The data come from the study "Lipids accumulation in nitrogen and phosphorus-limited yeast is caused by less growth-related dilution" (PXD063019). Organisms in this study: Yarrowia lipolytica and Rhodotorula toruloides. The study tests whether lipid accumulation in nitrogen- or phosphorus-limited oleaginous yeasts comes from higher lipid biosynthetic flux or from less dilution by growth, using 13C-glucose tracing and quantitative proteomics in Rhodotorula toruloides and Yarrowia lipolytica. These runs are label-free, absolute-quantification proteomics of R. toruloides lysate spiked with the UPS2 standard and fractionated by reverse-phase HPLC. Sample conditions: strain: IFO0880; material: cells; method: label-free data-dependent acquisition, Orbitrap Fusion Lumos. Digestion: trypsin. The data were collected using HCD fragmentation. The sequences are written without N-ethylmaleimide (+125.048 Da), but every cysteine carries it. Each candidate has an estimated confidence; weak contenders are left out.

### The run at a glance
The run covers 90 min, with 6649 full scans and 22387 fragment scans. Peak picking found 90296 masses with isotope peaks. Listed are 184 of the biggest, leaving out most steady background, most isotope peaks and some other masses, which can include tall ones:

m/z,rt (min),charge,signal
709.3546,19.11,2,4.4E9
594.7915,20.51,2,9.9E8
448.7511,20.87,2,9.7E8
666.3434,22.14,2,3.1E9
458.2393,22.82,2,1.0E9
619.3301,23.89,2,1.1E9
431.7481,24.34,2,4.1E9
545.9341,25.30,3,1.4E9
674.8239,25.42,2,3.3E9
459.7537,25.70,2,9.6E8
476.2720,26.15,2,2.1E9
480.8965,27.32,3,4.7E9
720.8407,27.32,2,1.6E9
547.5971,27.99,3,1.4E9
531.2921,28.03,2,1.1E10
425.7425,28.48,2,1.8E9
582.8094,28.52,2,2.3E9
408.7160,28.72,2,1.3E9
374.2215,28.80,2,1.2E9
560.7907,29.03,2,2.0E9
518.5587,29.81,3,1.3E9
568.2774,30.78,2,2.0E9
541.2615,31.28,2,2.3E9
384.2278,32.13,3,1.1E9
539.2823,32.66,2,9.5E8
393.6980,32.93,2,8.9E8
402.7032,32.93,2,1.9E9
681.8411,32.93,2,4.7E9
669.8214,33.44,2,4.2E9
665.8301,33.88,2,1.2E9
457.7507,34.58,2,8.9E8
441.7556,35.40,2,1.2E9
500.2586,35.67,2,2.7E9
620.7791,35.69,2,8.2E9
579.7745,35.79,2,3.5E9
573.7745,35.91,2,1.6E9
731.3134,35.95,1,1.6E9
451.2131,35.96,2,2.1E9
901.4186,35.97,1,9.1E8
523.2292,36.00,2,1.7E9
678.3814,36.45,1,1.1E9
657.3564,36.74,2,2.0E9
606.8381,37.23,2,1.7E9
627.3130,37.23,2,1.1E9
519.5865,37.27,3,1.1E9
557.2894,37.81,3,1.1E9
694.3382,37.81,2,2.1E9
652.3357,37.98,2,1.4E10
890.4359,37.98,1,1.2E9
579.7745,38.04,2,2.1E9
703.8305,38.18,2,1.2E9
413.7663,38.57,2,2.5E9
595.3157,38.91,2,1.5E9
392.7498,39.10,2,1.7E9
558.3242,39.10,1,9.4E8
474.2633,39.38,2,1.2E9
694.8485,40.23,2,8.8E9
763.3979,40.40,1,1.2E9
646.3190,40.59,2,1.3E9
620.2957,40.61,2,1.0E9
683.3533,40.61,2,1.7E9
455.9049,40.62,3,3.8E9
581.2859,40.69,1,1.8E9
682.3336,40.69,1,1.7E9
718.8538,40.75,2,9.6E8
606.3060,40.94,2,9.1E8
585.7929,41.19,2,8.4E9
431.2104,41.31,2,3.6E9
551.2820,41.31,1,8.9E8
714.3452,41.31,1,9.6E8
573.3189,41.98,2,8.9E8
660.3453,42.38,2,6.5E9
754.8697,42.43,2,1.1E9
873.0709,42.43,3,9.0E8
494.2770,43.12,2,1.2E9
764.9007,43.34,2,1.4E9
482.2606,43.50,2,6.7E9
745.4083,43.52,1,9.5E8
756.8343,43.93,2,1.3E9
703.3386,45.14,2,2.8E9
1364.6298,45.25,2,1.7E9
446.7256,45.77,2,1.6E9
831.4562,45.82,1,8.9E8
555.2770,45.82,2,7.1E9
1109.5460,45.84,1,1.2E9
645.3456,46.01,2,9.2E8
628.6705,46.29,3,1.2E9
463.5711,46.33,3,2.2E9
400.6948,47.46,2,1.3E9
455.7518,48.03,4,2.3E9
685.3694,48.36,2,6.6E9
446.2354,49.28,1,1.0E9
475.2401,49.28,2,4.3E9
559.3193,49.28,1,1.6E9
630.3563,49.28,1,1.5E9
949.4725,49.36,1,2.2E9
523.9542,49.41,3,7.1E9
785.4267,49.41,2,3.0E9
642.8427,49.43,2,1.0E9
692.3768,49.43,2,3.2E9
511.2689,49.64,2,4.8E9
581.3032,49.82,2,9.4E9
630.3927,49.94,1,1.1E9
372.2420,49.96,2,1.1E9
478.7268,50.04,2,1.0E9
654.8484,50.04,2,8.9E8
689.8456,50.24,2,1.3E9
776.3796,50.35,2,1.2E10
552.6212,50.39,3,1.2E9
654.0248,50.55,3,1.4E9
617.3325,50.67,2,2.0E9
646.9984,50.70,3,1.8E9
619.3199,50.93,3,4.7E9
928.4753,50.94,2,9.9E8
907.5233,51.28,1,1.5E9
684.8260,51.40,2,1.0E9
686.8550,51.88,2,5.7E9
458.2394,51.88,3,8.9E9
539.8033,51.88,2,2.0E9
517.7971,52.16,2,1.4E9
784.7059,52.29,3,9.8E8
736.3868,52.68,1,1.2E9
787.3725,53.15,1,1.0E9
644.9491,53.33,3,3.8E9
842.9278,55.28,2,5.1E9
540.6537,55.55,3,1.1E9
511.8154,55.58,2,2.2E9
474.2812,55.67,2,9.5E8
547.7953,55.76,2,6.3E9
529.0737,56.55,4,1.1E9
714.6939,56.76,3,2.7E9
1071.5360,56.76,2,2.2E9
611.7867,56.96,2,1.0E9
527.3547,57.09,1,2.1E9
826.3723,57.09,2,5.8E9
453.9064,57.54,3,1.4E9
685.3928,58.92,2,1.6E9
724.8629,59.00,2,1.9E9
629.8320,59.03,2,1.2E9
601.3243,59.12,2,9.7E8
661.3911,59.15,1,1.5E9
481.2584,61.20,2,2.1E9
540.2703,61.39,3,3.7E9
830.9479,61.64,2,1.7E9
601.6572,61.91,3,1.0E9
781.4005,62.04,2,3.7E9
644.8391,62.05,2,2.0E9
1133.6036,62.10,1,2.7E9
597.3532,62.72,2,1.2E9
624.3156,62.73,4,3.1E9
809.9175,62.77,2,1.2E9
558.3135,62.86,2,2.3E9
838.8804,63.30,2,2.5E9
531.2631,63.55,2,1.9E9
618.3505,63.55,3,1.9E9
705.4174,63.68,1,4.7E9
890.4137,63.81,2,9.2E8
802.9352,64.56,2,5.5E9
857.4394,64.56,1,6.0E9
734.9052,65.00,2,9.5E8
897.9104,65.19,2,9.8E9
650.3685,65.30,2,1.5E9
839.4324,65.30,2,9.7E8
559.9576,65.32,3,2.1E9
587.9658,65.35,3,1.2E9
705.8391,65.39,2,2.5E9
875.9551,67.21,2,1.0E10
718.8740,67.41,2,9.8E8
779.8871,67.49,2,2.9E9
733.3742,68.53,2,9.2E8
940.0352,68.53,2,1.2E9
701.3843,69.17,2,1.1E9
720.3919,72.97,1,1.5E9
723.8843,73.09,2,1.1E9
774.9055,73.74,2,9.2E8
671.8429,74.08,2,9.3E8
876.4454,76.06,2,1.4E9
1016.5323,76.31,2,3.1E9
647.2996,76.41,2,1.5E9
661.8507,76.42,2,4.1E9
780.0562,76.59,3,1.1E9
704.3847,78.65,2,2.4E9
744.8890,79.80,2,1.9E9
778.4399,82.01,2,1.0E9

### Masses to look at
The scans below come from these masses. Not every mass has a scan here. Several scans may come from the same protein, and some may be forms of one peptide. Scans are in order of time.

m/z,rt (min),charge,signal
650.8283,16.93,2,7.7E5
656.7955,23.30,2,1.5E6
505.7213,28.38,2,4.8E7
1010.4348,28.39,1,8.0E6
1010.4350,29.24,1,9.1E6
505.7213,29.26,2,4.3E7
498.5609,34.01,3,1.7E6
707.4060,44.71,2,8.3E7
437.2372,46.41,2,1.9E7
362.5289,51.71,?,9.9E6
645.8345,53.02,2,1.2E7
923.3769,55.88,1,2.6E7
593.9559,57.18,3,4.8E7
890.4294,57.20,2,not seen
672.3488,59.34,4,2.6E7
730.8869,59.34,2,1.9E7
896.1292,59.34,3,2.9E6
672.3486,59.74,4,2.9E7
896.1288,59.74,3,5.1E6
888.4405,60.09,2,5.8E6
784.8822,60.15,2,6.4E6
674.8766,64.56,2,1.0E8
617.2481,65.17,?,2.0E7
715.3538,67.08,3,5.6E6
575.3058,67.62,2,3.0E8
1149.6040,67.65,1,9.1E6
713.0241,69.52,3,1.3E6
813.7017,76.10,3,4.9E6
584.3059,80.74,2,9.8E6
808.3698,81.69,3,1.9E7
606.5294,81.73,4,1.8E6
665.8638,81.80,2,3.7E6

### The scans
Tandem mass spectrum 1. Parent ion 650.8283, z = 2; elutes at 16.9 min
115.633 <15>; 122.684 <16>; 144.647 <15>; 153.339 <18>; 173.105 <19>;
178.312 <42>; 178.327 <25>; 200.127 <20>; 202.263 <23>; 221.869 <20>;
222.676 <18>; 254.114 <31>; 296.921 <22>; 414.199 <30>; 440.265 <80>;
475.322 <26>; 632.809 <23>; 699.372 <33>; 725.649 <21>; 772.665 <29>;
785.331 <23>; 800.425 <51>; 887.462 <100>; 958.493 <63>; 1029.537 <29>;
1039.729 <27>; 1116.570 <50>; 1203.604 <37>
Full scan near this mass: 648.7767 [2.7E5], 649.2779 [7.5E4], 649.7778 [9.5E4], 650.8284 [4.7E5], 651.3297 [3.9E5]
Candidates:
  PSSAASTSTAPPAR (prob. 99%)
From: Cell division control protein 16 (FGENESH: predicted gene_8.85, A0A0K3CF90)
Ions assigned: y4 at 440.265; y7 at 699.372; y8 at 800.425; y9 at 887.462; y10 at 958.493; y11 at 1029.537; y12 at 1116.570; y13 at 1203.604; b5 at 414.199; b3-H2O at 254.114

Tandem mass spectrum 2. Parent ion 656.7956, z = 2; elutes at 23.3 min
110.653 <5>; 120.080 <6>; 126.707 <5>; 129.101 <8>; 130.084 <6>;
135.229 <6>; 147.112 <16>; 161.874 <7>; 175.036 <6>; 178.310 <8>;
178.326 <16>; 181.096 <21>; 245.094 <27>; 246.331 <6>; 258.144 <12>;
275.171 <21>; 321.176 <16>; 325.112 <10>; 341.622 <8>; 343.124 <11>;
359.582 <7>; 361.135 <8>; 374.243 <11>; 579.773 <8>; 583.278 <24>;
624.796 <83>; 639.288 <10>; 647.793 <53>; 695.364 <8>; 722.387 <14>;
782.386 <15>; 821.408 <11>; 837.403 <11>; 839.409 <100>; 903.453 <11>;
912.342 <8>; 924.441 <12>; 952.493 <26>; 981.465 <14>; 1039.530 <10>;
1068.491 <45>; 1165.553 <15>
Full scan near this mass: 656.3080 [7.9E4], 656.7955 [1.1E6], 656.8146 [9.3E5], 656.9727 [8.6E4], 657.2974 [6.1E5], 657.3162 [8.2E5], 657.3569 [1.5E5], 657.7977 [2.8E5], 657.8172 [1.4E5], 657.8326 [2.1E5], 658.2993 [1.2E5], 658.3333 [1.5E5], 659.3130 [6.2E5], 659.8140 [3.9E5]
Candidates:
  M[+15.9949]PSGSDSNFVQK (prob. 99%)
From: Myosin 5 (FGENESH: predicted gene_17.57, A0A0K3CQS6)
Ions assigned: y1 at 147.112; y2 at 275.171; y3 at 374.243; y6 at 722.387; y7 at 837.403; y8 at 924.441; y9 at 981.465; y10 at 1068.491; y11 at 1165.553; y11++ at 583.278; b2 at 245.094; y1-H2O at 129.101; y1-NH3 at 130.084; y2-NH3 at 258.144; b2-CH4SO at 181.096; prec-CH4SO++ at 624.796; prec-H2O++ at 647.793; imm(F) at 120.080
Likely co-fragmented peptide: GDTSLGSTSSVSSK, charge 2, m/z 656.81; its peaks: y3 at 321.176; b4 at 361.135; y8 at 782.386; y9 at 839.409; y10 at 952.493; y11 at 1039.530

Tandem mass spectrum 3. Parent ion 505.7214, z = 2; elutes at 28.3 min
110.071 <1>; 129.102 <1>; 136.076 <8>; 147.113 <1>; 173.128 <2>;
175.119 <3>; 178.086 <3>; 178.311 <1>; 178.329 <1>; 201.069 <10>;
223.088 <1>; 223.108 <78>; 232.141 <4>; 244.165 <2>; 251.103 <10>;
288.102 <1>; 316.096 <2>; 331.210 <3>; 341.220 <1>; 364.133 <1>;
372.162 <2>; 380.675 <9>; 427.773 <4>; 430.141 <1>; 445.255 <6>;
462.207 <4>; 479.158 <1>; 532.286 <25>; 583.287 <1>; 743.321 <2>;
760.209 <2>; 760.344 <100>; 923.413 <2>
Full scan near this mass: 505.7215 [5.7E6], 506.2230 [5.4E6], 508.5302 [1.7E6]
Candidates:
  SYCSNVGR (prob. 99%)
From: FACT complex subunit (AAT19DRAFT_13541, A0A2T0ABX2)
Ions assigned: y1 at 175.119; y2 at 232.141; y3 at 331.210; y4 at 445.255; y5 at 532.286; y6 at 760.344; y6++ at 380.675; y7 at 923.413; y7++ at 462.207; b2 at 251.103; b3 at 479.158; y6-NH3 at 743.321; y6-NH3++ at 372.162; a2 at 223.108; internal CS-CO at 288.102; internal CS at 316.096; internal CSN at 430.141; imm(Y) at 136.076

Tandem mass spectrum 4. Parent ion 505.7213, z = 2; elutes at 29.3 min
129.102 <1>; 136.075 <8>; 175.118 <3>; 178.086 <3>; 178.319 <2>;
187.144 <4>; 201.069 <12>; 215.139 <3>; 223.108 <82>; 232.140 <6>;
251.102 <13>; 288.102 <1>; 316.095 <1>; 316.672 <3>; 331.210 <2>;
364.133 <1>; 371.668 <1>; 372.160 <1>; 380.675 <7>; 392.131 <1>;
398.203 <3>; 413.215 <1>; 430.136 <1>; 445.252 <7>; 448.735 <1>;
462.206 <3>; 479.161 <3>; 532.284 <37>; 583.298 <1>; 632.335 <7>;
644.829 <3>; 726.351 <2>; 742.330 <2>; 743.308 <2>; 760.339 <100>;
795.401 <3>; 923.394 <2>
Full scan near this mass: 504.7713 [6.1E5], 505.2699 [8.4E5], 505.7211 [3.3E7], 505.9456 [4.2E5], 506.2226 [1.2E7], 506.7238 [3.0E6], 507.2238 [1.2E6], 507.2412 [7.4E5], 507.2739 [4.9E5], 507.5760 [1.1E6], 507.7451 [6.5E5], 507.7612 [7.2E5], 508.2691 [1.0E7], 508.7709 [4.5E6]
Same precursor as scan 3. The peaks in common include scan 3's y2, y3, y4, y5, y6, y6++, y7 and y7++.
Candidates:
  SYCSNVGR (prob. 99%)
From: FACT complex subunit (AAT19DRAFT_13541, A0A2T0ABX2)
Ions assigned: y1 at 175.118; y2 at 232.140; y3 at 331.210; y4 at 445.252; y5 at 532.284; y6 at 760.339; y6++ at 380.675; y7 at 923.394; y7++ at 462.206; b2 at 251.102; b3 at 479.161; y6-H2O at 742.330; y6-NH3 at 743.308; y6-H2O++ at 371.668; y6-NH3++ at 372.160; a2 at 223.108; internal CS-CO at 288.102; internal CS at 316.095; internal CSN at 430.136; imm(Y) at 136.075

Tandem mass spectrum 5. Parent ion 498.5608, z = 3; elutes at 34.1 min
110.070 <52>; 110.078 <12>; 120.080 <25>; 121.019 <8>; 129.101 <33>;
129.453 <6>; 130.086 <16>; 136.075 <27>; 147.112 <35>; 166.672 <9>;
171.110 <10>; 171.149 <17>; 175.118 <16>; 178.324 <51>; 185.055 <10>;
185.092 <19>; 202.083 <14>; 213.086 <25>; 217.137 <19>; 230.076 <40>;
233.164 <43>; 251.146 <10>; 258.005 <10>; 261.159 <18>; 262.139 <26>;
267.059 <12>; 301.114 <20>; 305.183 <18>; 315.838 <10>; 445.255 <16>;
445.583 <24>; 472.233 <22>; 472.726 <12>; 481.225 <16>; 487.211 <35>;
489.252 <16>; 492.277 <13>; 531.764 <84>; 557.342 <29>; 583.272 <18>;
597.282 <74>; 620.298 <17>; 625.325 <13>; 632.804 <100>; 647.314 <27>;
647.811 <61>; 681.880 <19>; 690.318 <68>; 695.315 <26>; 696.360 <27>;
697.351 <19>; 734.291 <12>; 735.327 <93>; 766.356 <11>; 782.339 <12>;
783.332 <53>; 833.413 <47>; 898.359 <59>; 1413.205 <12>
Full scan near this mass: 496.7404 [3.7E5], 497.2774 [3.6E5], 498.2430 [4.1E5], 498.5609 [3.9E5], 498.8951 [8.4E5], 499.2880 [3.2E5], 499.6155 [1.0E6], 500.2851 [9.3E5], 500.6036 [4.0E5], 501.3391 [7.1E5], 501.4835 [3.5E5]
Candidates:
  NDAMTQHLYDSAK (prob. 99%)
From: Cell division control protein 16 (FGENESH: predicted gene_8.85, A0A0K3CF90)
Ions assigned: y1 at 147.112; y3 at 305.183; y5 at 583.272; y6 at 696.360; y7 at 833.413; y9++ at 531.764; y10++ at 597.282; y11++ at 632.804; y12++ at 690.318; b2 at 230.076; b3 at 301.114; y1-H2O at 129.101; y1-NH3 at 130.086; y8-H2O++ at 472.233; y8-NH3++ at 472.726; a2 at 202.083; imm(H) at 110.070; imm(Y) at 136.075

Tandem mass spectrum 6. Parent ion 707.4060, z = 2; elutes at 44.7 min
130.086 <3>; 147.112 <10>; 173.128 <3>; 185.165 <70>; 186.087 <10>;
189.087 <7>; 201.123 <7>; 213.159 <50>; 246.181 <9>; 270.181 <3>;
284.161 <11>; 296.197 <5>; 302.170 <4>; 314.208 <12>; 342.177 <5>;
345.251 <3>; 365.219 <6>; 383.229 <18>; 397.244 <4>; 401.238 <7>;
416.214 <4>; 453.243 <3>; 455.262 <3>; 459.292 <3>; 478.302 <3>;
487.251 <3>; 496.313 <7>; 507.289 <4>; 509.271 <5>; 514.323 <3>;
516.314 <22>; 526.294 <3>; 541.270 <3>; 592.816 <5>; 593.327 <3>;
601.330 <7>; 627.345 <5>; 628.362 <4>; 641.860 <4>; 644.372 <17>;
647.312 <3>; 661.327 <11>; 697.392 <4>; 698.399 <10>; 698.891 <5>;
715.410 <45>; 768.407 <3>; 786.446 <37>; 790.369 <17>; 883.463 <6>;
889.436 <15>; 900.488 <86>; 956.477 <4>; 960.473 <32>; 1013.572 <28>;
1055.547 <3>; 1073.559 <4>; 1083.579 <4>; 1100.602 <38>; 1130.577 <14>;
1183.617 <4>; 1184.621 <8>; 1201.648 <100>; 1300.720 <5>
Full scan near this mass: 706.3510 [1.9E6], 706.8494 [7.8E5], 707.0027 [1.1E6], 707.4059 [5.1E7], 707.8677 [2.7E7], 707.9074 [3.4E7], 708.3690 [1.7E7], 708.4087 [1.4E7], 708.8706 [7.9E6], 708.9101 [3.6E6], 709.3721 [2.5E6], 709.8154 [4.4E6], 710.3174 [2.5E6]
Candidates:
  IVTSLNAAQGNVVK (prob. 99%)
From: Myosin 5 (FGENESH: predicted gene_17.57, A0A0K3CQS6)
Ions assigned: y1 at 147.112; y2 at 246.181; y3 at 345.251; y4 at 459.292; y5 at 516.314; y6 at 644.372; y7 at 715.410; y8 at 786.446; y9 at 900.488; y10 at 1013.572; y10++ at 507.289; y11 at 1100.602; y12 at 1201.648; y12++ at 601.330; y13 at 1300.720; b2 at 213.159; b3 at 314.208; b4 at 401.238; b5 at 514.323; b6 at 628.362; y1-NH3 at 130.086; y6-NH3 at 627.345; y9-NH3 at 883.463; y11-NH3 at 1083.579; y12-NH3 at 1184.621; y12-NH3++ at 592.816; y13-H2O++ at 641.860; b3-H2O at 296.197; b4-H2O at 383.229; b5-H2O at 496.313; a2 at 185.165; prec-H2O++ at 698.399; prec-NH3++ at 698.891; internal VT-CO at 173.128; internal TS at 189.087; internal VT at 201.123; internal TSL-H2O at 284.161; internal TSL at 302.170; internal TSLN at 416.214
Likely co-fragmented peptide: ANVGIAVEGATDAAR, charge 2, m/z 707.87; its peaks: b2 at 186.087; b4 at 342.177; b5 at 455.262; b6 at 526.294; y7 at 661.327; y8 at 790.369; y9 at 889.436; y10 at 960.473; y11 at 1073.559; y12 at 1130.577

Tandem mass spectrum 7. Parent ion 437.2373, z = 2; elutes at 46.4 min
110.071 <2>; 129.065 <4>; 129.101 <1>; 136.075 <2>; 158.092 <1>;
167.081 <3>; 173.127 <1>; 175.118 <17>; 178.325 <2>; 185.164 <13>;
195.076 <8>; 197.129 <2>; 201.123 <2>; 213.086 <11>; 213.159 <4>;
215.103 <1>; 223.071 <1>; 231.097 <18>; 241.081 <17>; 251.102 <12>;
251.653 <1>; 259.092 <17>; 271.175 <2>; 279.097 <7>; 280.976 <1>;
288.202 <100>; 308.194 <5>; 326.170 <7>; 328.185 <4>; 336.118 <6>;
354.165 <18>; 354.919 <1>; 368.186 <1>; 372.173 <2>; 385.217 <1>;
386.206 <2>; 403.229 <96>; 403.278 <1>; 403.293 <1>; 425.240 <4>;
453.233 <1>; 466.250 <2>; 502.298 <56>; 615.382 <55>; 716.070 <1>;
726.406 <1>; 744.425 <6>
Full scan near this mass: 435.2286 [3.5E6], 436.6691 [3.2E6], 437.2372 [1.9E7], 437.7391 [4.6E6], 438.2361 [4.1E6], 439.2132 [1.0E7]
Candidates:
  EELVDLR (prob. 50%)
  EELVDIR (prob. 50%)
From: BY PROTMAP: gi|472587860|gb|EMS25356.1| CORD and CS domain containing protein [Rhodosporidium toruloides NP11] gi|647401638|emb|CDR48015.1| RHTO0S15e05006g1_1 [Rhodosporidium toruloides] (FGENESH: predicted gene_7.337, A0A0K3CLK2)
Ions assigned (first sequence): y1 at 175.118; y2 at 288.202; y3 at 403.229; y4 at 502.298; y4++ at 251.653; y5 at 615.382; y5++ at 308.194; y6 at 744.425; b2 at 259.092; b3 at 372.173; y1-NH3 at 158.092; y2-NH3 at 271.175; y3-H2O at 385.217; y3-NH3 at 386.206; y6-H2O at 726.406; b2-H2O at 241.081; b3-H2O at 354.165; b4-H2O at 453.233; a2 at 231.097; internal LV-CO at 185.164; internal LV at 213.159; internal VD at 215.103; internal LVD at 328.185

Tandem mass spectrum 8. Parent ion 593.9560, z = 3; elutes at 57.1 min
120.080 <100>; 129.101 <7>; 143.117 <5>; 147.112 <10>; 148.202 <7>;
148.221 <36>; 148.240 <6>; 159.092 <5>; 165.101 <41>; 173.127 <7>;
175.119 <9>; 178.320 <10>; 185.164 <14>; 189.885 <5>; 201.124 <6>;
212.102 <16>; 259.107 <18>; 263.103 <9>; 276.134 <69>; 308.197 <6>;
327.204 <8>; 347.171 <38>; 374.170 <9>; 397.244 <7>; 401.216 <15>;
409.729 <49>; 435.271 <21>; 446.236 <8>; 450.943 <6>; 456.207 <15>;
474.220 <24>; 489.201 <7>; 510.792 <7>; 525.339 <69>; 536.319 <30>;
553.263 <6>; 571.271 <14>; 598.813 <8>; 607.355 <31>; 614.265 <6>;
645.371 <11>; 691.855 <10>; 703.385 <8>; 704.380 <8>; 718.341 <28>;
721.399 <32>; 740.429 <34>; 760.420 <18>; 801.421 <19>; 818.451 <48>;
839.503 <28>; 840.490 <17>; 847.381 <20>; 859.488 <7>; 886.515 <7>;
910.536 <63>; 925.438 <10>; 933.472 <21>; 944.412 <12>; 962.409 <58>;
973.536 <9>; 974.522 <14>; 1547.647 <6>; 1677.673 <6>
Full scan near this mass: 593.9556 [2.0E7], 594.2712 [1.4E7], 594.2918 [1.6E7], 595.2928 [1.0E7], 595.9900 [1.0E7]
Candidates:
  KEDTPFEDPNATFIR (prob. 99%)
From: FACT complex subunit (AAT19DRAFT_13541, A0A2T0ABX2)
Ions assigned: y1 at 175.119; y3 at 435.271; y4 at 536.319; y5 at 607.355; y6 at 721.399; y7 at 818.451; y7++ at 409.729; y8 at 933.472; b4 at 474.220; b5 at 571.271; b6 at 718.341; b7 at 847.381; b8 at 962.409; y6-H2O at 703.385; y7-NH3 at 801.421; y7-NH3++ at 401.216; b4-H2O at 456.207; b5-H2O at 553.263; b11-NH3++ at 614.265; internal PN at 212.102; internal PFE at 374.170; internal PFED at 489.201; imm(F) at 120.080

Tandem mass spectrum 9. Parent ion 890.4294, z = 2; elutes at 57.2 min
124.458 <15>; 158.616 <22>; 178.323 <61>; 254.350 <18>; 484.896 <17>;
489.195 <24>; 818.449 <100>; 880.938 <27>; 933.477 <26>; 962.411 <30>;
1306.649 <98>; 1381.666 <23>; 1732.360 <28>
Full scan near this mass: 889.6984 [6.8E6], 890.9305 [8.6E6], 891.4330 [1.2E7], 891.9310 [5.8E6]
The same neutral mass as scan 8, in a different charge state and at about the same time. The peaks in common include scan 8's b8, y7 and y8.
Candidates:
  KEDTPFEDPNATFIR (prob. 60%)
  something else (prob. 40%)
From: FACT complex subunit (AAT19DRAFT_13541, A0A2T0ABX2), if the peptide is right
Ions assigned: y7 at 818.449; y8 at 933.477; y11 at 1306.649; b8 at 962.411; internal PFED at 489.195

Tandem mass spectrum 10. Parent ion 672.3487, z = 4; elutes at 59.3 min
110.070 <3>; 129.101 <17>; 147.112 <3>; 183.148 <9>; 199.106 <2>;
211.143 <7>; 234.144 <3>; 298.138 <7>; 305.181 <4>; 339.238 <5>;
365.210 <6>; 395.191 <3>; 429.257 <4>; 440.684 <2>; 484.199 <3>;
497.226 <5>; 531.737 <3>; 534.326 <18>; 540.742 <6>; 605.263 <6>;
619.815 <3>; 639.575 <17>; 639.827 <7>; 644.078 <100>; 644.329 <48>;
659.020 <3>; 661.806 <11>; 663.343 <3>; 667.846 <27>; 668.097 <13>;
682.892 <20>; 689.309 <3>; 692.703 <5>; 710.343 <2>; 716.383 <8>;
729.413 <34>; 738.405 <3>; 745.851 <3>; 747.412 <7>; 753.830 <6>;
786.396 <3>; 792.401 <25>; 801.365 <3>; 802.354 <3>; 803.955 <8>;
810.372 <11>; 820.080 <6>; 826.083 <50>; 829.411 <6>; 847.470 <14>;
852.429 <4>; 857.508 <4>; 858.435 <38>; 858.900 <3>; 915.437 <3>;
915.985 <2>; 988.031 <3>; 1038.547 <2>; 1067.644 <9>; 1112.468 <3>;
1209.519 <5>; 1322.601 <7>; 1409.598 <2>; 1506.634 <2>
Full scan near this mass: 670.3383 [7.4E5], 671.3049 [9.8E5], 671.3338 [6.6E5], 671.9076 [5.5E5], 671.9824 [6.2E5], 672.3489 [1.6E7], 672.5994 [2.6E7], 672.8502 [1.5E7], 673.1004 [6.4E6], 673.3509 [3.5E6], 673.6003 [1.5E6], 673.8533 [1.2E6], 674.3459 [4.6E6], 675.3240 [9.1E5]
Candidates:
  LPTCATGSHSLEPAEPLKPVVEASK (prob. 99%)
From: BY PROTMAP: gi|472587860|gb|EMS25356.1| CORD and CS domain containing protein [Rhodosporidium toruloides NP11] gi|647401638|emb|CDR48015.1| RHTO0S15e05006g1_1 [Rhodosporidium toruloides] (FGENESH: predicted gene_7.337, A0A0K3CLK2)
Ions assigned: y1 at 147.112; y2 at 234.144; y3 at 305.181; y7 at 729.413; y7++ at 365.210; y8 at 857.508; y8++ at 429.257; y10 at 1067.644; y10++ at 534.326; y13++ at 682.892; y14++ at 747.412; y15++ at 803.955; y16++ at 847.470; y19++ at 988.031; y19+++ at 659.020; y20++ at 1038.547; y20+++ at 692.703; y21+++ at 716.383; y22+++ at 792.401; y23+++ at 826.083; y23++++ at 619.815; y24+++ at 858.435; y24++++ at 644.078; b2 at 211.143; b9++ at 497.226; b10++ at 540.742; b12 at 1322.601; b12++ at 661.806; b14++ at 745.851; b15++ at 810.372; b16++ at 858.900; b17++ at 915.437; y1-H2O at 129.101; y14-H2O++ at 738.405; b10-H2O++ at 531.737; b15-H2O++ at 801.365; a2 at 183.148; prec-H2O++++ at 667.846; prec-NH3++++ at 668.097; internal PT at 199.106; internal EPA at 298.138; internal PLK at 339.238; internal PAEP at 395.191; imm(H) at 110.070; y24++++ isotope at 644.329

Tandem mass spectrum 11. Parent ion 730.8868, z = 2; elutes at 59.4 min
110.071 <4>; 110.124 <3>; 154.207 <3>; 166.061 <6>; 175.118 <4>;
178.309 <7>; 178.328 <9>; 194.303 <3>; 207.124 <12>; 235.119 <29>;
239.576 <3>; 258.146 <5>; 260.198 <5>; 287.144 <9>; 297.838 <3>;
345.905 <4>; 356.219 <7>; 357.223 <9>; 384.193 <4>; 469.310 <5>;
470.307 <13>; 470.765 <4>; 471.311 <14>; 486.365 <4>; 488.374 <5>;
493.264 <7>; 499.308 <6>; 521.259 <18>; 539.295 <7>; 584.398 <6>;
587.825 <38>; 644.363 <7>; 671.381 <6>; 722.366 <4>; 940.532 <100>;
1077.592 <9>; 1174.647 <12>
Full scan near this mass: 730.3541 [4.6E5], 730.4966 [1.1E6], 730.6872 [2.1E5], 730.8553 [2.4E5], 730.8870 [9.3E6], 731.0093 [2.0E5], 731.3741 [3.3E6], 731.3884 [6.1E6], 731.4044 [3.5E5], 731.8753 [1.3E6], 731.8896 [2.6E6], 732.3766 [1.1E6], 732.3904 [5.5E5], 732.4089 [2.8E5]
Candidates:
  [+42.0106]-MLPHPATATPNLR (prob. 99%)
From: Cell division control protein 16 (FGENESH: predicted gene_8.85, A0A0K3CF90)
Ions assigned: y1 at 175.118; y4 at 499.308; y6 at 671.381; y9 at 940.532; y9++ at 470.765; y10 at 1077.592; y10++ at 539.295; y11 at 1174.647; y11++ at 587.825; y12++ at 644.363; b2 at 287.144; b3 at 384.193; b4 at 521.259; a4 at 493.264; prec-NH3++ at 722.366; internal PH-CO at 207.124; internal PH at 235.119; imm(H) at 110.071

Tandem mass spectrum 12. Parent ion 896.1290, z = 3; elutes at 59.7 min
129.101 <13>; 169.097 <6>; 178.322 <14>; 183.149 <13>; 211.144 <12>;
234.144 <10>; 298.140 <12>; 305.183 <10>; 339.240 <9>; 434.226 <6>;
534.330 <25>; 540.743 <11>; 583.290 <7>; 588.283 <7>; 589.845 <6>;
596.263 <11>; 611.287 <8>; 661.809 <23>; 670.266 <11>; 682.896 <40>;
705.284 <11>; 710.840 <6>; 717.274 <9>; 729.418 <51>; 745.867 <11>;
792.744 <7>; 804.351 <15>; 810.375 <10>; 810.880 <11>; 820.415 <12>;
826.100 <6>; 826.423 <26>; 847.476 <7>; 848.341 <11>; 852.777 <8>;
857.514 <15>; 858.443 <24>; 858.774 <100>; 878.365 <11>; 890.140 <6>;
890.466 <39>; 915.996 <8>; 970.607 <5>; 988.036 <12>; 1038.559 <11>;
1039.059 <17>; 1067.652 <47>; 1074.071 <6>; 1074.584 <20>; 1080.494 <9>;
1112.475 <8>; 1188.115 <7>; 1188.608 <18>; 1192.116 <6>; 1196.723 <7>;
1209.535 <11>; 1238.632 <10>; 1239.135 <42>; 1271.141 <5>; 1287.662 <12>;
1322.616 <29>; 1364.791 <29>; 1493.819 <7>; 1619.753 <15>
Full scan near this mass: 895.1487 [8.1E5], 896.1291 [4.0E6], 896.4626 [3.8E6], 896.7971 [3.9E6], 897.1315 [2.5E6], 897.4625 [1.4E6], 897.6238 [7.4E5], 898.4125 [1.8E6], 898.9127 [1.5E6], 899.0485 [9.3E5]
The same neutral mass as scan 10, at another charge and at about the same time. The peaks in common include that scan's y8, y10, y10++, y13++, y16++, y19++, y20++ and y24+++.
Candidates:
  LPTCATGSHSLEPAEPLKPVVEASK (prob. 99%)
From: BY PROTMAP: gi|472587860|gb|EMS25356.1| CORD and CS domain containing protein [Rhodosporidium toruloides NP11] gi|647401638|emb|CDR48015.1| RHTO0S15e05006g1_1 [Rhodosporidium toruloides] (FGENESH: predicted gene_7.337, A0A0K3CLK2)
Ions assigned: y2 at 234.144; y3 at 305.183; y4 at 434.226; y7 at 729.418; y8 at 857.514; y9 at 970.607; y10 at 1067.652; y10++ at 534.330; y13 at 1364.791; y13++ at 682.896; y14 at 1493.819; y16++ at 847.476; y17++ at 915.996; y19++ at 988.036; y20++ at 1038.559; y21++ at 1074.071; y22++ at 1188.115; y23++ at 1238.632; y24+++ at 858.443; b2 at 211.144; b5 at 611.287; b10 at 1080.494; b10++ at 540.743; b12 at 1322.616; b12++ at 661.809; b14++ at 745.867; b15 at 1619.753; b15++ at 810.375; y1-H2O at 129.101; y11-H2O++ at 589.845; b11-H2O++ at 588.283; a2 at 183.149; a5 at 583.290; prec-H2O+++ at 890.140; prec-NH3+++ at 890.466; internal PA at 169.097; internal EPA at 298.140; internal PLK at 339.240; b15++ isotope at 810.880; y20++ isotope at 1039.059; y22++ isotope at 1188.608

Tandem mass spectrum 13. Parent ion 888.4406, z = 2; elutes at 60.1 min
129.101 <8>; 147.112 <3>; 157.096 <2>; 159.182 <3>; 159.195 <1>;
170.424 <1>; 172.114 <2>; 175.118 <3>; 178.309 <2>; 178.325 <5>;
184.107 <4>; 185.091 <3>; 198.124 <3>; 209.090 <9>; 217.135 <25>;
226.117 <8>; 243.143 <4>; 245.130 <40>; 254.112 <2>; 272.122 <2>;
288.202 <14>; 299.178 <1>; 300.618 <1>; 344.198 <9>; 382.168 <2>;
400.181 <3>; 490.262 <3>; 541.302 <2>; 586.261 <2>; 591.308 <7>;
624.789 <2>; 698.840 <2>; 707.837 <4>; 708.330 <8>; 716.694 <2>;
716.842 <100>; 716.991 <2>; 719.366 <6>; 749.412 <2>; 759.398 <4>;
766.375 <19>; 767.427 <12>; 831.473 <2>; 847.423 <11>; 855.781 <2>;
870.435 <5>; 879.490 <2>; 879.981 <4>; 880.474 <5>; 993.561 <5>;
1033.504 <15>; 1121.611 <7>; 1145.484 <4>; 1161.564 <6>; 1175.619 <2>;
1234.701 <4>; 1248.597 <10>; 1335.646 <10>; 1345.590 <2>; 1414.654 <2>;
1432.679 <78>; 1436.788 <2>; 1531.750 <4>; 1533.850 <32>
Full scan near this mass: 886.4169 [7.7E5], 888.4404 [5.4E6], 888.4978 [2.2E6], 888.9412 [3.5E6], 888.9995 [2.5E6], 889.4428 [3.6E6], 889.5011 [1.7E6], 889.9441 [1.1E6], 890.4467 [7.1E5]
Candidates:
  MLVPSSQWQQTSDLR (prob. 99%)
From: Myosin 5 (FGENESH: predicted gene_17.57, A0A0K3CQS6)
Ions assigned: y1 at 175.118; y2 at 288.202; y4 at 490.262; y5 at 591.308; y6 at 719.366; y7 at 847.423; y8 at 1033.504; y9 at 1161.564; y10 at 1248.597; y12 at 1432.679; y12++ at 716.842; y13 at 1531.750; y13++ at 766.375; b2 at 245.130; b3 at 344.198; y12-H2O at 1414.654; y12-H2O++ at 707.837; y12-NH3++ at 708.330; a2 at 217.135; internal PS-CO at 157.096; internal PS at 185.091; internal PSS-H2O at 254.112; internal PSS at 272.122; internal PSSQ at 400.181; internal PSSQW at 586.261

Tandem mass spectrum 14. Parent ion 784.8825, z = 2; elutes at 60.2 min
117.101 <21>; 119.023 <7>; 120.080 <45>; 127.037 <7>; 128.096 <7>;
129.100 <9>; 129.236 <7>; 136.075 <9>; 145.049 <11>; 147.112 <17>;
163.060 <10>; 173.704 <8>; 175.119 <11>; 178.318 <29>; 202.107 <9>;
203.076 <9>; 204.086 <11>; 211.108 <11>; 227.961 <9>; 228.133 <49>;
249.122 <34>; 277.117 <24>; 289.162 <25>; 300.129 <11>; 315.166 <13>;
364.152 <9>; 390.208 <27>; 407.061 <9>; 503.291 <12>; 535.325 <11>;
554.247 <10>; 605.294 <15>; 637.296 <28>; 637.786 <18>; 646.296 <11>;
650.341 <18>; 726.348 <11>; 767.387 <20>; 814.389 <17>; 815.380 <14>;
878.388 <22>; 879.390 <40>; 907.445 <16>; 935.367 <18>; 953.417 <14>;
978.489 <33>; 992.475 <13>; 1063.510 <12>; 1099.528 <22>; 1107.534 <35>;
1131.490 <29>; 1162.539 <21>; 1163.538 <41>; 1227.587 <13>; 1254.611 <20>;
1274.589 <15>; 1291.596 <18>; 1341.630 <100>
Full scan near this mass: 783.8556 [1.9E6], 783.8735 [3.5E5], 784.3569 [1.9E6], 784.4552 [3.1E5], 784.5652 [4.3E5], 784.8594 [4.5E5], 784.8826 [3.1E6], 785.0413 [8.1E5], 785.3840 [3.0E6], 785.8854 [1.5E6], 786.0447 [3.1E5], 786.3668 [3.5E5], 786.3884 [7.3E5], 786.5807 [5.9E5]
Candidates:
  VQSFEAQEDQLFK (prob. 99%)
From: methylisocitrate lyase (FGENESH: predicted gene_5.234, A0A0K3CD57)
Ions assigned: y1 at 147.112; y4 at 535.325; y5 at 650.341; y7 at 907.445; y8 at 978.489; y9 at 1107.534; y10 at 1254.611; y11 at 1341.630; b2 at 228.133; b3 at 315.166; y12-H2O++ at 726.348; b2-NH3 at 211.108; internal SFE at 364.152; imm(F) at 120.080
Likely co-fragmented peptide: FEQGNLCM[+15.9949]LTGGR, charge 2, m/z 783.85; its peaks: y1 at 175.119; b2 at 277.117; y3 at 289.162; y4 at 390.208; y5 at 503.291; y7 at 878.388; y10 at 1162.539

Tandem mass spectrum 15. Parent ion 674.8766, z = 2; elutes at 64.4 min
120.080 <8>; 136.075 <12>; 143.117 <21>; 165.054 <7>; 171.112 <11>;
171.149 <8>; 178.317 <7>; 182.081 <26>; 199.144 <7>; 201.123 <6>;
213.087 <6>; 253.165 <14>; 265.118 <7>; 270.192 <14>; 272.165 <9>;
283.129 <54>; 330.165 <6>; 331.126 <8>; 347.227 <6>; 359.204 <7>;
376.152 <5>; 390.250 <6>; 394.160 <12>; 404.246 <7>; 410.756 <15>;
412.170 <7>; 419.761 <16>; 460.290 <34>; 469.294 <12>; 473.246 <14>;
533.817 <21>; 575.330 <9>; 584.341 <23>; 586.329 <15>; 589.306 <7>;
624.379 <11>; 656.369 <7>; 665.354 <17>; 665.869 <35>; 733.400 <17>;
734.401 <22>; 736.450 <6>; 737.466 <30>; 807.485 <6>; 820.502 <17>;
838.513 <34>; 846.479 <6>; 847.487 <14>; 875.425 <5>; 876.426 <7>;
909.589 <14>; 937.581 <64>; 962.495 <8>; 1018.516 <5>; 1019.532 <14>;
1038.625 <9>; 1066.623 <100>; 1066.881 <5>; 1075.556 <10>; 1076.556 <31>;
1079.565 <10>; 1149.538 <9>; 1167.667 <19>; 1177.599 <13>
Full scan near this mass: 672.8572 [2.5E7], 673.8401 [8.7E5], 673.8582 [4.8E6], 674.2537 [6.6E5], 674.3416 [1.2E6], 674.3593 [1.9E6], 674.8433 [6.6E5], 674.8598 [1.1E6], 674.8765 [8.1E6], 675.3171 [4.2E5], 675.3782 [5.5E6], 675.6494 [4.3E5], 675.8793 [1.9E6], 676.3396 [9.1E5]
Candidates:
  LRPGSILTVETY (prob. 99%)
From: Putative 50s ribosomal protein l19 (FGENESH: predicted gene_6.330, A0A0K3CG46)
Ions assigned: y1 at 182.081; y2 at 283.129; y3 at 412.170; y10 at 1079.565; b2 at 270.192; b6 at 624.379; b7 at 737.466; b8 at 838.513; b8++ at 419.761; b9 at 937.581; b9++ at 469.294; b10 at 1066.623; b10++ at 533.817; b11 at 1167.667; b11++ at 584.341; y2-H2O at 265.118; y3-H2O at 394.160; b2-NH3 at 253.165; b8-H2O at 820.502; b8-H2O++ at 410.756; b9-H2O++ at 460.290; b11-H2O++ at 575.330; a9 at 909.589; a10 at 1038.625; prec-H2O++ at 665.869; internal SI at 201.123; internal TVE at 330.165; imm(Y) at 136.075

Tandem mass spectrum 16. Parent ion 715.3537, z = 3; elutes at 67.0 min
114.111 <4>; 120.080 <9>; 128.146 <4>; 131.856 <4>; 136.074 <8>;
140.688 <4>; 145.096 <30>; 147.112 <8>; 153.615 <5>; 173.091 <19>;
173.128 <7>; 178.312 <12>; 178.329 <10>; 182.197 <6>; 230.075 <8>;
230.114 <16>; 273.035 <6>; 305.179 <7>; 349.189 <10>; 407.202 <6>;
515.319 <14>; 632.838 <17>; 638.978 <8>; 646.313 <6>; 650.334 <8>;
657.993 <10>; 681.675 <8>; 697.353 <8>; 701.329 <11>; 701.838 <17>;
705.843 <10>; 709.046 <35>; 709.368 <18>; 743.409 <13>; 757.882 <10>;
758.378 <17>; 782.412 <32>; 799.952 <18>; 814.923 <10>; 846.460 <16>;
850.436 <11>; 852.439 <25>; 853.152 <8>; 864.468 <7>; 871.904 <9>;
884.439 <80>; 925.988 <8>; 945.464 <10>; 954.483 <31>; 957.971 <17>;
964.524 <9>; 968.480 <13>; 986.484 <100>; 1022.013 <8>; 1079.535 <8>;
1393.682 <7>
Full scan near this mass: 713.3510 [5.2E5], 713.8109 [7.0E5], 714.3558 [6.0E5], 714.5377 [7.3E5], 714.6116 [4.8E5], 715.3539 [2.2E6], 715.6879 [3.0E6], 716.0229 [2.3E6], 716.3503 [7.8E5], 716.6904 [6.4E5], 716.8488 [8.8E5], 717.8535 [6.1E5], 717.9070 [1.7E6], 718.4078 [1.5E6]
Candidates:
  TAGFGM[+15.9949]GIEFRDPAYPLSAK (prob. 99%)
From: FACT complex subunit (AAT19DRAFT_13541, A0A2T0ABX2)
Ions assigned: y1 at 147.112; y3 at 305.179; y5 at 515.319; y8 at 846.460; y11++ at 632.838; y12++ at 697.353; y14++ at 782.412; y16++ at 884.439; y17++ at 957.971; y18++ at 986.484; y18+++ at 657.993; y19++ at 1022.013; y19+++ at 681.675; b2 at 173.091; b3 at 230.114; y16-CH4SO++ at 852.439; y18-CH4SO++ at 954.483; a2 at 145.096; imm(F) at 120.080; imm(Y) at 136.074

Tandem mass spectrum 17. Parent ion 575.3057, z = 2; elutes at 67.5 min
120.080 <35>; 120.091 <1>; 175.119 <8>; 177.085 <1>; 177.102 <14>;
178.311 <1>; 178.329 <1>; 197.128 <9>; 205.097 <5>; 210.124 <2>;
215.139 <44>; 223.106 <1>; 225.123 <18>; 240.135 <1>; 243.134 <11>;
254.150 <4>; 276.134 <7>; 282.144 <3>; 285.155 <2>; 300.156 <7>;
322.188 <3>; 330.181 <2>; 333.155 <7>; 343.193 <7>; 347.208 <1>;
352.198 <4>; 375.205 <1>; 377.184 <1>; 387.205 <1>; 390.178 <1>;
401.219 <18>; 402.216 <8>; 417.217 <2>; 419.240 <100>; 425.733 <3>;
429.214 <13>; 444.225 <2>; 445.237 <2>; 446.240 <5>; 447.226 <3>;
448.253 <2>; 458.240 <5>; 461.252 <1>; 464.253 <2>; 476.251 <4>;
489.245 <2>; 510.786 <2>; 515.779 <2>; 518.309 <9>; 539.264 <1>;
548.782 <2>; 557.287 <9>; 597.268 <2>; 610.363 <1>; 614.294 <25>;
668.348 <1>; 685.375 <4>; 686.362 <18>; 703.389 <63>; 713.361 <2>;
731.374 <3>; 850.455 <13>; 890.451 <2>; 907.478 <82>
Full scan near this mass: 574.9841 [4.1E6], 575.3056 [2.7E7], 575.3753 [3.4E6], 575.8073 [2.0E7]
Candidates:
  ELGFQGVPFR (prob. 99%)
From: FACT complex subunit (AAT19DRAFT_13541, A0A2T0ABX2)
Ions assigned: y1 at 175.119; y2 at 322.188; y3 at 419.240; y4 at 518.309; y6 at 703.389; y6++ at 352.198; y7 at 850.455; y7++ at 425.733; y8 at 907.478; y9++ at 510.786; b2 at 243.134; b3 at 300.156; b4 at 447.226; b7 at 731.374; y3-NH3 at 402.216; y6-NH3 at 686.362; y7-NH3++ at 417.217; y8-NH3 at 890.451; b2-H2O at 225.123; b3-H2O at 282.144; b4-H2O at 429.214; b6-H2O at 614.294; b7-H2O at 713.361; a2 at 215.139; internal GF-CO at 177.102; internal VP at 197.128; internal GF at 205.097; internal GVP at 254.150; internal FQ at 276.134; internal QGV at 285.155; internal GFQ at 333.155; internal GFQG at 390.178; internal GVPF at 401.219; internal LGFQ at 446.240; imm(F) at 120.080

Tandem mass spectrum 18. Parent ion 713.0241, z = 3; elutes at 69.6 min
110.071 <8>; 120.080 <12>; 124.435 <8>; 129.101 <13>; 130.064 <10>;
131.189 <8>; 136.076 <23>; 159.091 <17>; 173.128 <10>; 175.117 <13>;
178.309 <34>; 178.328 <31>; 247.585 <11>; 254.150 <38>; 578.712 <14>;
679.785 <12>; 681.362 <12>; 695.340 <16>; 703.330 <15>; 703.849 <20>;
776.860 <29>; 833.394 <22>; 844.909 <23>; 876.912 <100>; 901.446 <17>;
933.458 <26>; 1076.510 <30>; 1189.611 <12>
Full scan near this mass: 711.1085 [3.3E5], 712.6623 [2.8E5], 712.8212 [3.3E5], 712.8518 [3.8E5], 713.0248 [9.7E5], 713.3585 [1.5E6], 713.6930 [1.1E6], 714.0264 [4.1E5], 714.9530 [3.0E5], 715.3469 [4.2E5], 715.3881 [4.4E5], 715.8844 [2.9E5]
Candidates:
  ASLISLM[+15.9949]DTIDSTNAHYIR (prob. 90%)
From: Myosin 5 (FGENESH: predicted gene_17.57, A0A0K3CQS6)
Ions assigned: y1 at 175.117; y9 at 1076.510; y10 at 1189.611; y12++ at 703.330; y13++ at 776.860; y14++ at 833.394; y15++ at 876.912; y16++ at 933.458; y15-CH4SO++ at 844.909; b3-H2O at 254.150; imm(H) at 110.071; imm(Y) at 136.076

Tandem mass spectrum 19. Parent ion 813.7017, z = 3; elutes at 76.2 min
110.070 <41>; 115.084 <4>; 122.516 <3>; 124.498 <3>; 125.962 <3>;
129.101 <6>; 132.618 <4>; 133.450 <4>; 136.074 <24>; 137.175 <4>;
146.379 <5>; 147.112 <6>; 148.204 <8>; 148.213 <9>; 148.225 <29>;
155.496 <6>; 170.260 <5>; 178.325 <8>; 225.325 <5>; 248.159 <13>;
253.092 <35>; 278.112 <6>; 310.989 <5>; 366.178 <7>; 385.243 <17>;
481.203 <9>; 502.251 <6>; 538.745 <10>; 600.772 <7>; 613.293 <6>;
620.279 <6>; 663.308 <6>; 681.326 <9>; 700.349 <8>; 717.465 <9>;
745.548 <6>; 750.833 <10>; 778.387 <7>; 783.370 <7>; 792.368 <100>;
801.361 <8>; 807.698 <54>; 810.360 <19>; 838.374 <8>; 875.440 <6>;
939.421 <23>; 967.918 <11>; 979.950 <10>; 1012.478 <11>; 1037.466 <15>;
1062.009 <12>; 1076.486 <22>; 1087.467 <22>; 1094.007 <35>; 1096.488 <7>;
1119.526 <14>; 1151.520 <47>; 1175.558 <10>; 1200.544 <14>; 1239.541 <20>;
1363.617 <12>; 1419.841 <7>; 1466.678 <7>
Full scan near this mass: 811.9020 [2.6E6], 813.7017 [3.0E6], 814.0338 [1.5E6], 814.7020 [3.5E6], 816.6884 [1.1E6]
Candidates:
  HDLDSLEYNIYHTWM[+15.9949]QETK (prob. 99%)
From: Myosin 5 (FGENESH: predicted gene_17.57, A0A0K3CQS6)
Ions assigned: y1 at 147.112; y2 at 248.159; y6 at 838.374; y7 at 939.421; y8 at 1076.486; y8++ at 538.745; y9 at 1239.541; y9++ at 620.279; y11 at 1466.678; y15++ at 979.950; y16++ at 1037.466; y17++ at 1094.007; y18++ at 1151.520; b2 at 253.092; b3 at 366.178; b4 at 481.203; b6 at 681.326; b7 at 810.360; b9 at 1087.467; b10 at 1200.544; b10++ at 600.772; b11 at 1363.617; b12++ at 750.833; b13++ at 801.361; b15++ at 967.918; b17++ at 1096.488; y1-H2O at 129.101; y8-CH4SO at 1012.478; y17-CH4SO++ at 1062.009; y18-CH4SO++ at 1119.526; b6-H2O at 663.308; b13-H2O++ at 792.368; prec-H2O+++ at 807.698; internal YN at 278.112; imm(H) at 110.070; imm(Y) at 136.074

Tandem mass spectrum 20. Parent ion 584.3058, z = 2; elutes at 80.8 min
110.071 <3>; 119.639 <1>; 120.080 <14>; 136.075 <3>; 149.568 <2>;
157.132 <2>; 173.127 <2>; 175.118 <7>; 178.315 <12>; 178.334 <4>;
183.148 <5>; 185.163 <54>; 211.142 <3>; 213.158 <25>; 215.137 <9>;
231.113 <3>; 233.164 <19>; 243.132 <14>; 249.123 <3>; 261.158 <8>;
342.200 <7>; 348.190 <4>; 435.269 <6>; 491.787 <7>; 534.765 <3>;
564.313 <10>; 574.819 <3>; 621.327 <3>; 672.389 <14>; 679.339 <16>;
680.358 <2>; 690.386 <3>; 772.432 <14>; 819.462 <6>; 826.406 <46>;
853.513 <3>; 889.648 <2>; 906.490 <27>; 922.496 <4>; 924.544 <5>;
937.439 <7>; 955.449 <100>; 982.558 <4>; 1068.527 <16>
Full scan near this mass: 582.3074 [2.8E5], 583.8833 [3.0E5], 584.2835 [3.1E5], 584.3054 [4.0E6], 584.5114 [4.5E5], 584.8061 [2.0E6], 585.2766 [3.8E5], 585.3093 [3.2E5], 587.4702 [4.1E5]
Candidates:
  VLEFDEFLR (prob. 99%)
From: BY PROTMAP: gi|472587860|gb|EMS25356.1| CORD and CS domain containing protein [Rhodosporidium toruloides NP11] gi|647401638|emb|CDR48015.1| RHTO0S15e05006g1_1 [Rhodosporidium toruloides] (FGENESH: predicted gene_7.337, A0A0K3CLK2)
Ions assigned: y1 at 175.118; y3 at 435.269; y4 at 564.313; y5 at 679.339; y6 at 826.406; y7 at 955.449; y8 at 1068.527; y8++ at 534.765; b2 at 213.158; b3 at 342.200; y7-H2O at 937.439; a2 at 185.163; internal LE-CO at 215.137; internal FL-CO at 233.164; internal LE at 243.132; internal FL at 261.158; imm(F) at 120.080

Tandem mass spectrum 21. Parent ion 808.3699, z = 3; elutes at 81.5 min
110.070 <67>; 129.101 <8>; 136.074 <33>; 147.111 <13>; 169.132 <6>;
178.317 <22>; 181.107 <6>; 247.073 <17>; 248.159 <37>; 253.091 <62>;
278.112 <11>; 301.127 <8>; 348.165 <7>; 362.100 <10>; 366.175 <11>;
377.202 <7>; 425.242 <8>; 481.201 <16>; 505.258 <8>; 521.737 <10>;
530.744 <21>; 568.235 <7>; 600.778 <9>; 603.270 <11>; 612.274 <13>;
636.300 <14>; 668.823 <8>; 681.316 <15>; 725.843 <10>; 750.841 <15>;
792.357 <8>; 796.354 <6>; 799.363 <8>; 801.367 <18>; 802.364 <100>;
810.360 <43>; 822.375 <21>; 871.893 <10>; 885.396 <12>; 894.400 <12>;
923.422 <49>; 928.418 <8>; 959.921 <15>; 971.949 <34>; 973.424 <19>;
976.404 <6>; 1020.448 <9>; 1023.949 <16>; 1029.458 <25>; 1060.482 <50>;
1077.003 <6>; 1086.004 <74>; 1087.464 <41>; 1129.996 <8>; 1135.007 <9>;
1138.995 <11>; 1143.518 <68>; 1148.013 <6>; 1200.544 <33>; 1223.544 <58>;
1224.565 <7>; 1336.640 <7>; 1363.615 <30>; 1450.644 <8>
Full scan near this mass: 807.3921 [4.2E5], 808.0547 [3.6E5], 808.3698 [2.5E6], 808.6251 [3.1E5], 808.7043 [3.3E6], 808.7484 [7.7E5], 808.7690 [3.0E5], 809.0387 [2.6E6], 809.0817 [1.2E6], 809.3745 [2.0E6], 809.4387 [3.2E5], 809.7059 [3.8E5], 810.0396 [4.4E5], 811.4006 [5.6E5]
Relative to scan 19, this peptide measures about 16.00 Da lighter. Recurring here: scan 19's b9, b10, b10++, b11, b12++, b13++, y1 and y2. Shifted by that mass, divided by the ion's charge: that scan's b15++ to 959.921, y6 to 822.375, y7 to 923.422, y8 to 1060.482, y8++ to 530.744.
Candidates:
  HDLDSLEYNIYHTWMQETK (prob. 99%)
From: Myosin 5 (FGENESH: predicted gene_17.57, A0A0K3CQS6)
Ions assigned: y1 at 147.111; y2 at 248.159; y3 at 377.202; y4 at 505.258; y5 at 636.300; y6 at 822.375; y7 at 923.422; y8 at 1060.482; y8++ at 530.744; y9 at 1223.544; y9++ at 612.274; y10 at 1336.640; y10++ at 668.823; y11++ at 725.843; y13++ at 871.893; y15++ at 971.949; y16++ at 1029.458; y17++ at 1086.004; y18++ at 1143.518; b2 at 253.091; b3 at 366.175; b4 at 481.201; b5 at 568.235; b6 at 681.316; b7 at 810.360; b8 at 973.424; b9 at 1087.464; b10 at 1200.544; b10++ at 600.778; b11 at 1363.615; b12++ at 750.841; b13++ at 801.367; b14++ at 894.400; b15++ at 959.921; b16++ at 1023.949; b18++ at 1138.995; y1-H2O at 129.101; y8-H2O++ at 521.737; y9-H2O++ at 603.270; y16-H2O++ at 1020.448; y17-H2O++ at 1077.003; y18-NH3++ at 1135.007; b3-H2O at 348.165; b7-H2O at 792.357; b14-H2O++ at 885.396; b18-H2O++ at 1129.996; prec-H2O+++ at 802.364; internal YN at 278.112; internal YH at 301.127; imm(H) at 110.070; imm(Y) at 136.074

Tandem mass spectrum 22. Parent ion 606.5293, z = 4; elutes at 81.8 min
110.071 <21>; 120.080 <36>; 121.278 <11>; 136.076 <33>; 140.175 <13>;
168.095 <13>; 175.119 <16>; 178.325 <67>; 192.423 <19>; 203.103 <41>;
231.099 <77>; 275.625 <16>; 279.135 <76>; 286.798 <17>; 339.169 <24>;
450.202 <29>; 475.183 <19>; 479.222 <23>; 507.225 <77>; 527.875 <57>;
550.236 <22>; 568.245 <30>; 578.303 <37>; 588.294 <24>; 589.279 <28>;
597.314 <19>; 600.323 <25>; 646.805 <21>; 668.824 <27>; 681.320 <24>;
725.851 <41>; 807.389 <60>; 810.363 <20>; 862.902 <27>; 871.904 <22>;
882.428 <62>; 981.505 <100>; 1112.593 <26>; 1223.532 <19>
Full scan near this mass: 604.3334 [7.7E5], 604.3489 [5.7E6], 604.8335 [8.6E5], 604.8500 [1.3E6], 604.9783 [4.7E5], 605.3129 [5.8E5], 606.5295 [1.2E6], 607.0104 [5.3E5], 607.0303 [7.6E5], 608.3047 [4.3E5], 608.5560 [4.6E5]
The same neutral mass as scan 21, at another charge and at about the same time. The peaks in common include that scan's b5, b6, b7, y9, y10++, y11++ and y13++.
Candidates:
  HDLDSLEYNIYHTWMQETK (prob. 90%)
From: Myosin 5 (FGENESH: predicted gene_17.57, A0A0K3CQS6)
Ions assigned: y9 at 1223.532; y10++ at 668.824; y11++ at 725.851; y12++ at 807.389; y13++ at 871.904; b5 at 568.245; b6 at 681.320; b7 at 810.363; y13-H2O++ at 862.902; b5-H2O at 550.236; imm(H) at 110.071; imm(Y) at 136.076

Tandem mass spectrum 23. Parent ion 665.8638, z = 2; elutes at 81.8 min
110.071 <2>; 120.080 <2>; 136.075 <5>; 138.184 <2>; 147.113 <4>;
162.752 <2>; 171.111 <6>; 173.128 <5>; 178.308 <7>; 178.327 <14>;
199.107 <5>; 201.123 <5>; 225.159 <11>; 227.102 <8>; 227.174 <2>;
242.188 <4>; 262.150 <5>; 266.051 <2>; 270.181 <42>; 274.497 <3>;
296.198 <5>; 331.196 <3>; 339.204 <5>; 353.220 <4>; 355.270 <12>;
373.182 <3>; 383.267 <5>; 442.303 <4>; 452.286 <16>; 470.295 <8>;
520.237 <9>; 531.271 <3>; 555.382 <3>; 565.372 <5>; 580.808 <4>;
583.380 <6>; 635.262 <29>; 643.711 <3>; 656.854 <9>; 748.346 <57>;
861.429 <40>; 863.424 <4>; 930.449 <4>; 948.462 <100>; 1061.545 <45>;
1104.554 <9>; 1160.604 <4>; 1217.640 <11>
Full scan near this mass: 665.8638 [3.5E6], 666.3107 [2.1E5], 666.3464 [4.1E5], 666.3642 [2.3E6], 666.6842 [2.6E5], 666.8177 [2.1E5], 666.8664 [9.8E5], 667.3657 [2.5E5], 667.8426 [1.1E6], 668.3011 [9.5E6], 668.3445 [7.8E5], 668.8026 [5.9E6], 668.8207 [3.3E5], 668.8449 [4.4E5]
Candidates:
  LGVLSLLDEESR (prob. 99%)
From: Myosin 5 (FGENESH: predicted gene_17.57, A0A0K3CQS6)
Ions assigned: y2 at 262.150; y4 at 520.237; y5 at 635.262; y6 at 748.346; y7 at 861.429; y8 at 948.462; y9 at 1061.545; y9++ at 531.271; y10 at 1160.604; y10++ at 580.808; y11 at 1217.640; b2 at 171.111; b3 at 270.181; b4 at 383.267; b5 at 470.295; b6 at 583.380; y3-H2O at 373.182; y8-H2O at 930.449; b5-H2O at 452.286; b6-H2O at 565.372; a3 at 242.188; a4 at 355.270; a5 at 442.303; a6 at 555.382; prec-H2O++ at 656.854; internal LS-CO at 173.128; internal LS at 201.123; internal LL at 227.174

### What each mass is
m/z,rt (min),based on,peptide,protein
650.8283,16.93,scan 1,PSSAASTSTAPPAR,Cell division control protein 16 (A0A0K3CF90)
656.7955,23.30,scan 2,M[+15.9949]PSGSDSNFVQK,Myosin 5 (A0A0K3CQS6)
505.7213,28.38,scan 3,SYCSNVGR,FACT complex subunit (A0A2T0ABX2)
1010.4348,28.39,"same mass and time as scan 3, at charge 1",SYCSNVGR,FACT complex subunit (A0A2T0ABX2)
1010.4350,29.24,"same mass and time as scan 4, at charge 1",SYCSNVGR,FACT complex subunit (A0A2T0ABX2)
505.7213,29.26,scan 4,SYCSNVGR,FACT complex subunit (A0A2T0ABX2)
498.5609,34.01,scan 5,NDAMTQHLYDSAK,Cell division control protein 16 (A0A0K3CF90)
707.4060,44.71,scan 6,IVTSLNAAQGNVVK,Myosin 5 (A0A0K3CQS6)
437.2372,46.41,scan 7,EELVDLR (I or L uncertain),BY PROTMAP: gi|472587860|gb|EMS25356.1| CORD and CS domain containing protein [Rhodosporidium toruloides NP11] gi|647401638|emb|CDR48015.1| RHTO0S15e05006g1_1 [Rhodosporidium toruloides] (A0A0K3CLK2)
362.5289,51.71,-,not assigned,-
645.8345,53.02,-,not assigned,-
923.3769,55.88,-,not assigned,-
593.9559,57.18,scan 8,KEDTPFEDPNATFIR,FACT complex subunit (A0A2T0ABX2)
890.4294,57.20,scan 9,KEDTPFEDPNATFIR (uncertain),"FACT complex subunit (A0A2T0ABX2), if the peptide is right"
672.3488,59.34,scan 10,LPTCATGSHSLEPAEPLKPVVEASK,BY PROTMAP: gi|472587860|gb|EMS25356.1| CORD and CS domain containing protein [Rhodosporidium toruloides NP11] gi|647401638|emb|CDR48015.1| RHTO0S15e05006g1_1 [Rhodosporidium toruloides] (A0A0K3CLK2)
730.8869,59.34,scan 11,[+42.0106]-MLPHPATATPNLR,Cell division control protein 16 (A0A0K3CF90)
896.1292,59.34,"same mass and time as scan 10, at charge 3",LPTCATGSHSLEPAEPLKPVVEASK,BY PROTMAP: gi|472587860|gb|EMS25356.1| CORD and CS domain containing protein [Rhodosporidium toruloides NP11] gi|647401638|emb|CDR48015.1| RHTO0S15e05006g1_1 [Rhodosporidium toruloides] (A0A0K3CLK2)
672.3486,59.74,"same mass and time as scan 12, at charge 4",LPTCATGSHSLEPAEPLKPVVEASK,BY PROTMAP: gi|472587860|gb|EMS25356.1| CORD and CS domain containing protein [Rhodosporidium toruloides NP11] gi|647401638|emb|CDR48015.1| RHTO0S15e05006g1_1 [Rhodosporidium toruloides] (A0A0K3CLK2)
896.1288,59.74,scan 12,LPTCATGSHSLEPAEPLKPVVEASK,BY PROTMAP: gi|472587860|gb|EMS25356.1| CORD and CS domain containing protein [Rhodosporidium toruloides NP11] gi|647401638|emb|CDR48015.1| RHTO0S15e05006g1_1 [Rhodosporidium toruloides] (A0A0K3CLK2)
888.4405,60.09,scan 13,MLVPSSQWQQTSDLR,Myosin 5 (A0A0K3CQS6)
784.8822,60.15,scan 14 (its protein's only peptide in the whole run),VQSFEAQEDQLFK,methylisocitrate lyase (A0A0K3CD57) (rests on one peptide)
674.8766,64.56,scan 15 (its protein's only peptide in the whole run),LRPGSILTVETY,Putative 50s ribosomal protein l19 (A0A0K3CG46) (rests on one peptide)
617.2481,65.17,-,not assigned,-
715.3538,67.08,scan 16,TAGFGM[+15.9949]GIEFRDPAYPLSAK,FACT complex subunit (A0A2T0ABX2)
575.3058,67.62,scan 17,ELGFQGVPFR,FACT complex subunit (A0A2T0ABX2)
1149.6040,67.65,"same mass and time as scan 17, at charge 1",ELGFQGVPFR,FACT complex subunit (A0A2T0ABX2)
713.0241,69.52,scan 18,ASLISLM[+15.9949]DTIDSTNAHYIR,Myosin 5 (A0A0K3CQS6)
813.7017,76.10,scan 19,HDLDSLEYNIYHTWM[+15.9949]QETK,Myosin 5 (A0A0K3CQS6)
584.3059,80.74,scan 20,VLEFDEFLR,BY PROTMAP: gi|472587860|gb|EMS25356.1| CORD and CS domain containing protein [Rhodosporidium toruloides NP11] gi|647401638|emb|CDR48015.1| RHTO0S15e05006g1_1 [Rhodosporidium toruloides] (A0A0K3CLK2)
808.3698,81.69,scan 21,HDLDSLEYNIYHTWMQETK,Myosin 5 (A0A0K3CQS6)
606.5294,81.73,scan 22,HDLDSLEYNIYHTWMQETK,Myosin 5 (A0A0K3CQS6)
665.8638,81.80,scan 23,LGVLSLLDEESR,Myosin 5 (A0A0K3CQS6)

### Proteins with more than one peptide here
- Scans 1, 5 and 11: 3 peptides of Cell division control protein 16 (FGENESH: predicted gene_8.85, A0A0K3CF90). These scans cover residues 1-13, 122-134 and 175-188 of its 727 residues.
- Scans 2, 6, 13, 18, 19, 21, 22 and 23: 6 peptides of Myosin 5 (FGENESH: predicted gene_17.57, A0A0K3CQS6). These scans cover residues 472-485, 591-614, 740-758, 811-825 and 1436-1454 of its 2058 residues.
- Scans 3, 4, 8, 16 and 17: 4 peptides of FACT complex subunit (AAT19DRAFT_13541, A0A2T0ABX2). These scans cover residues 271-278, 337-356, 573-587 and 790-799 of its 1009 residues. Scan 9 may belong here too.
- Scans 7, 10, 12 and 20: 3 peptides of BY PROTMAP: gi|472587860|gb|EMS25356.1| CORD and CS domain containing protein [Rhodosporidium toruloides NP11] gi|647401638|emb|CDR48015.1| RHTO0S15e05006g1_1 [Rhodosporidium toruloides] (FGENESH: predicted gene_7.337, A0A0K3CLK2). These scans cover residues 60-84, 194-202 and 224-230 of its 356 residues.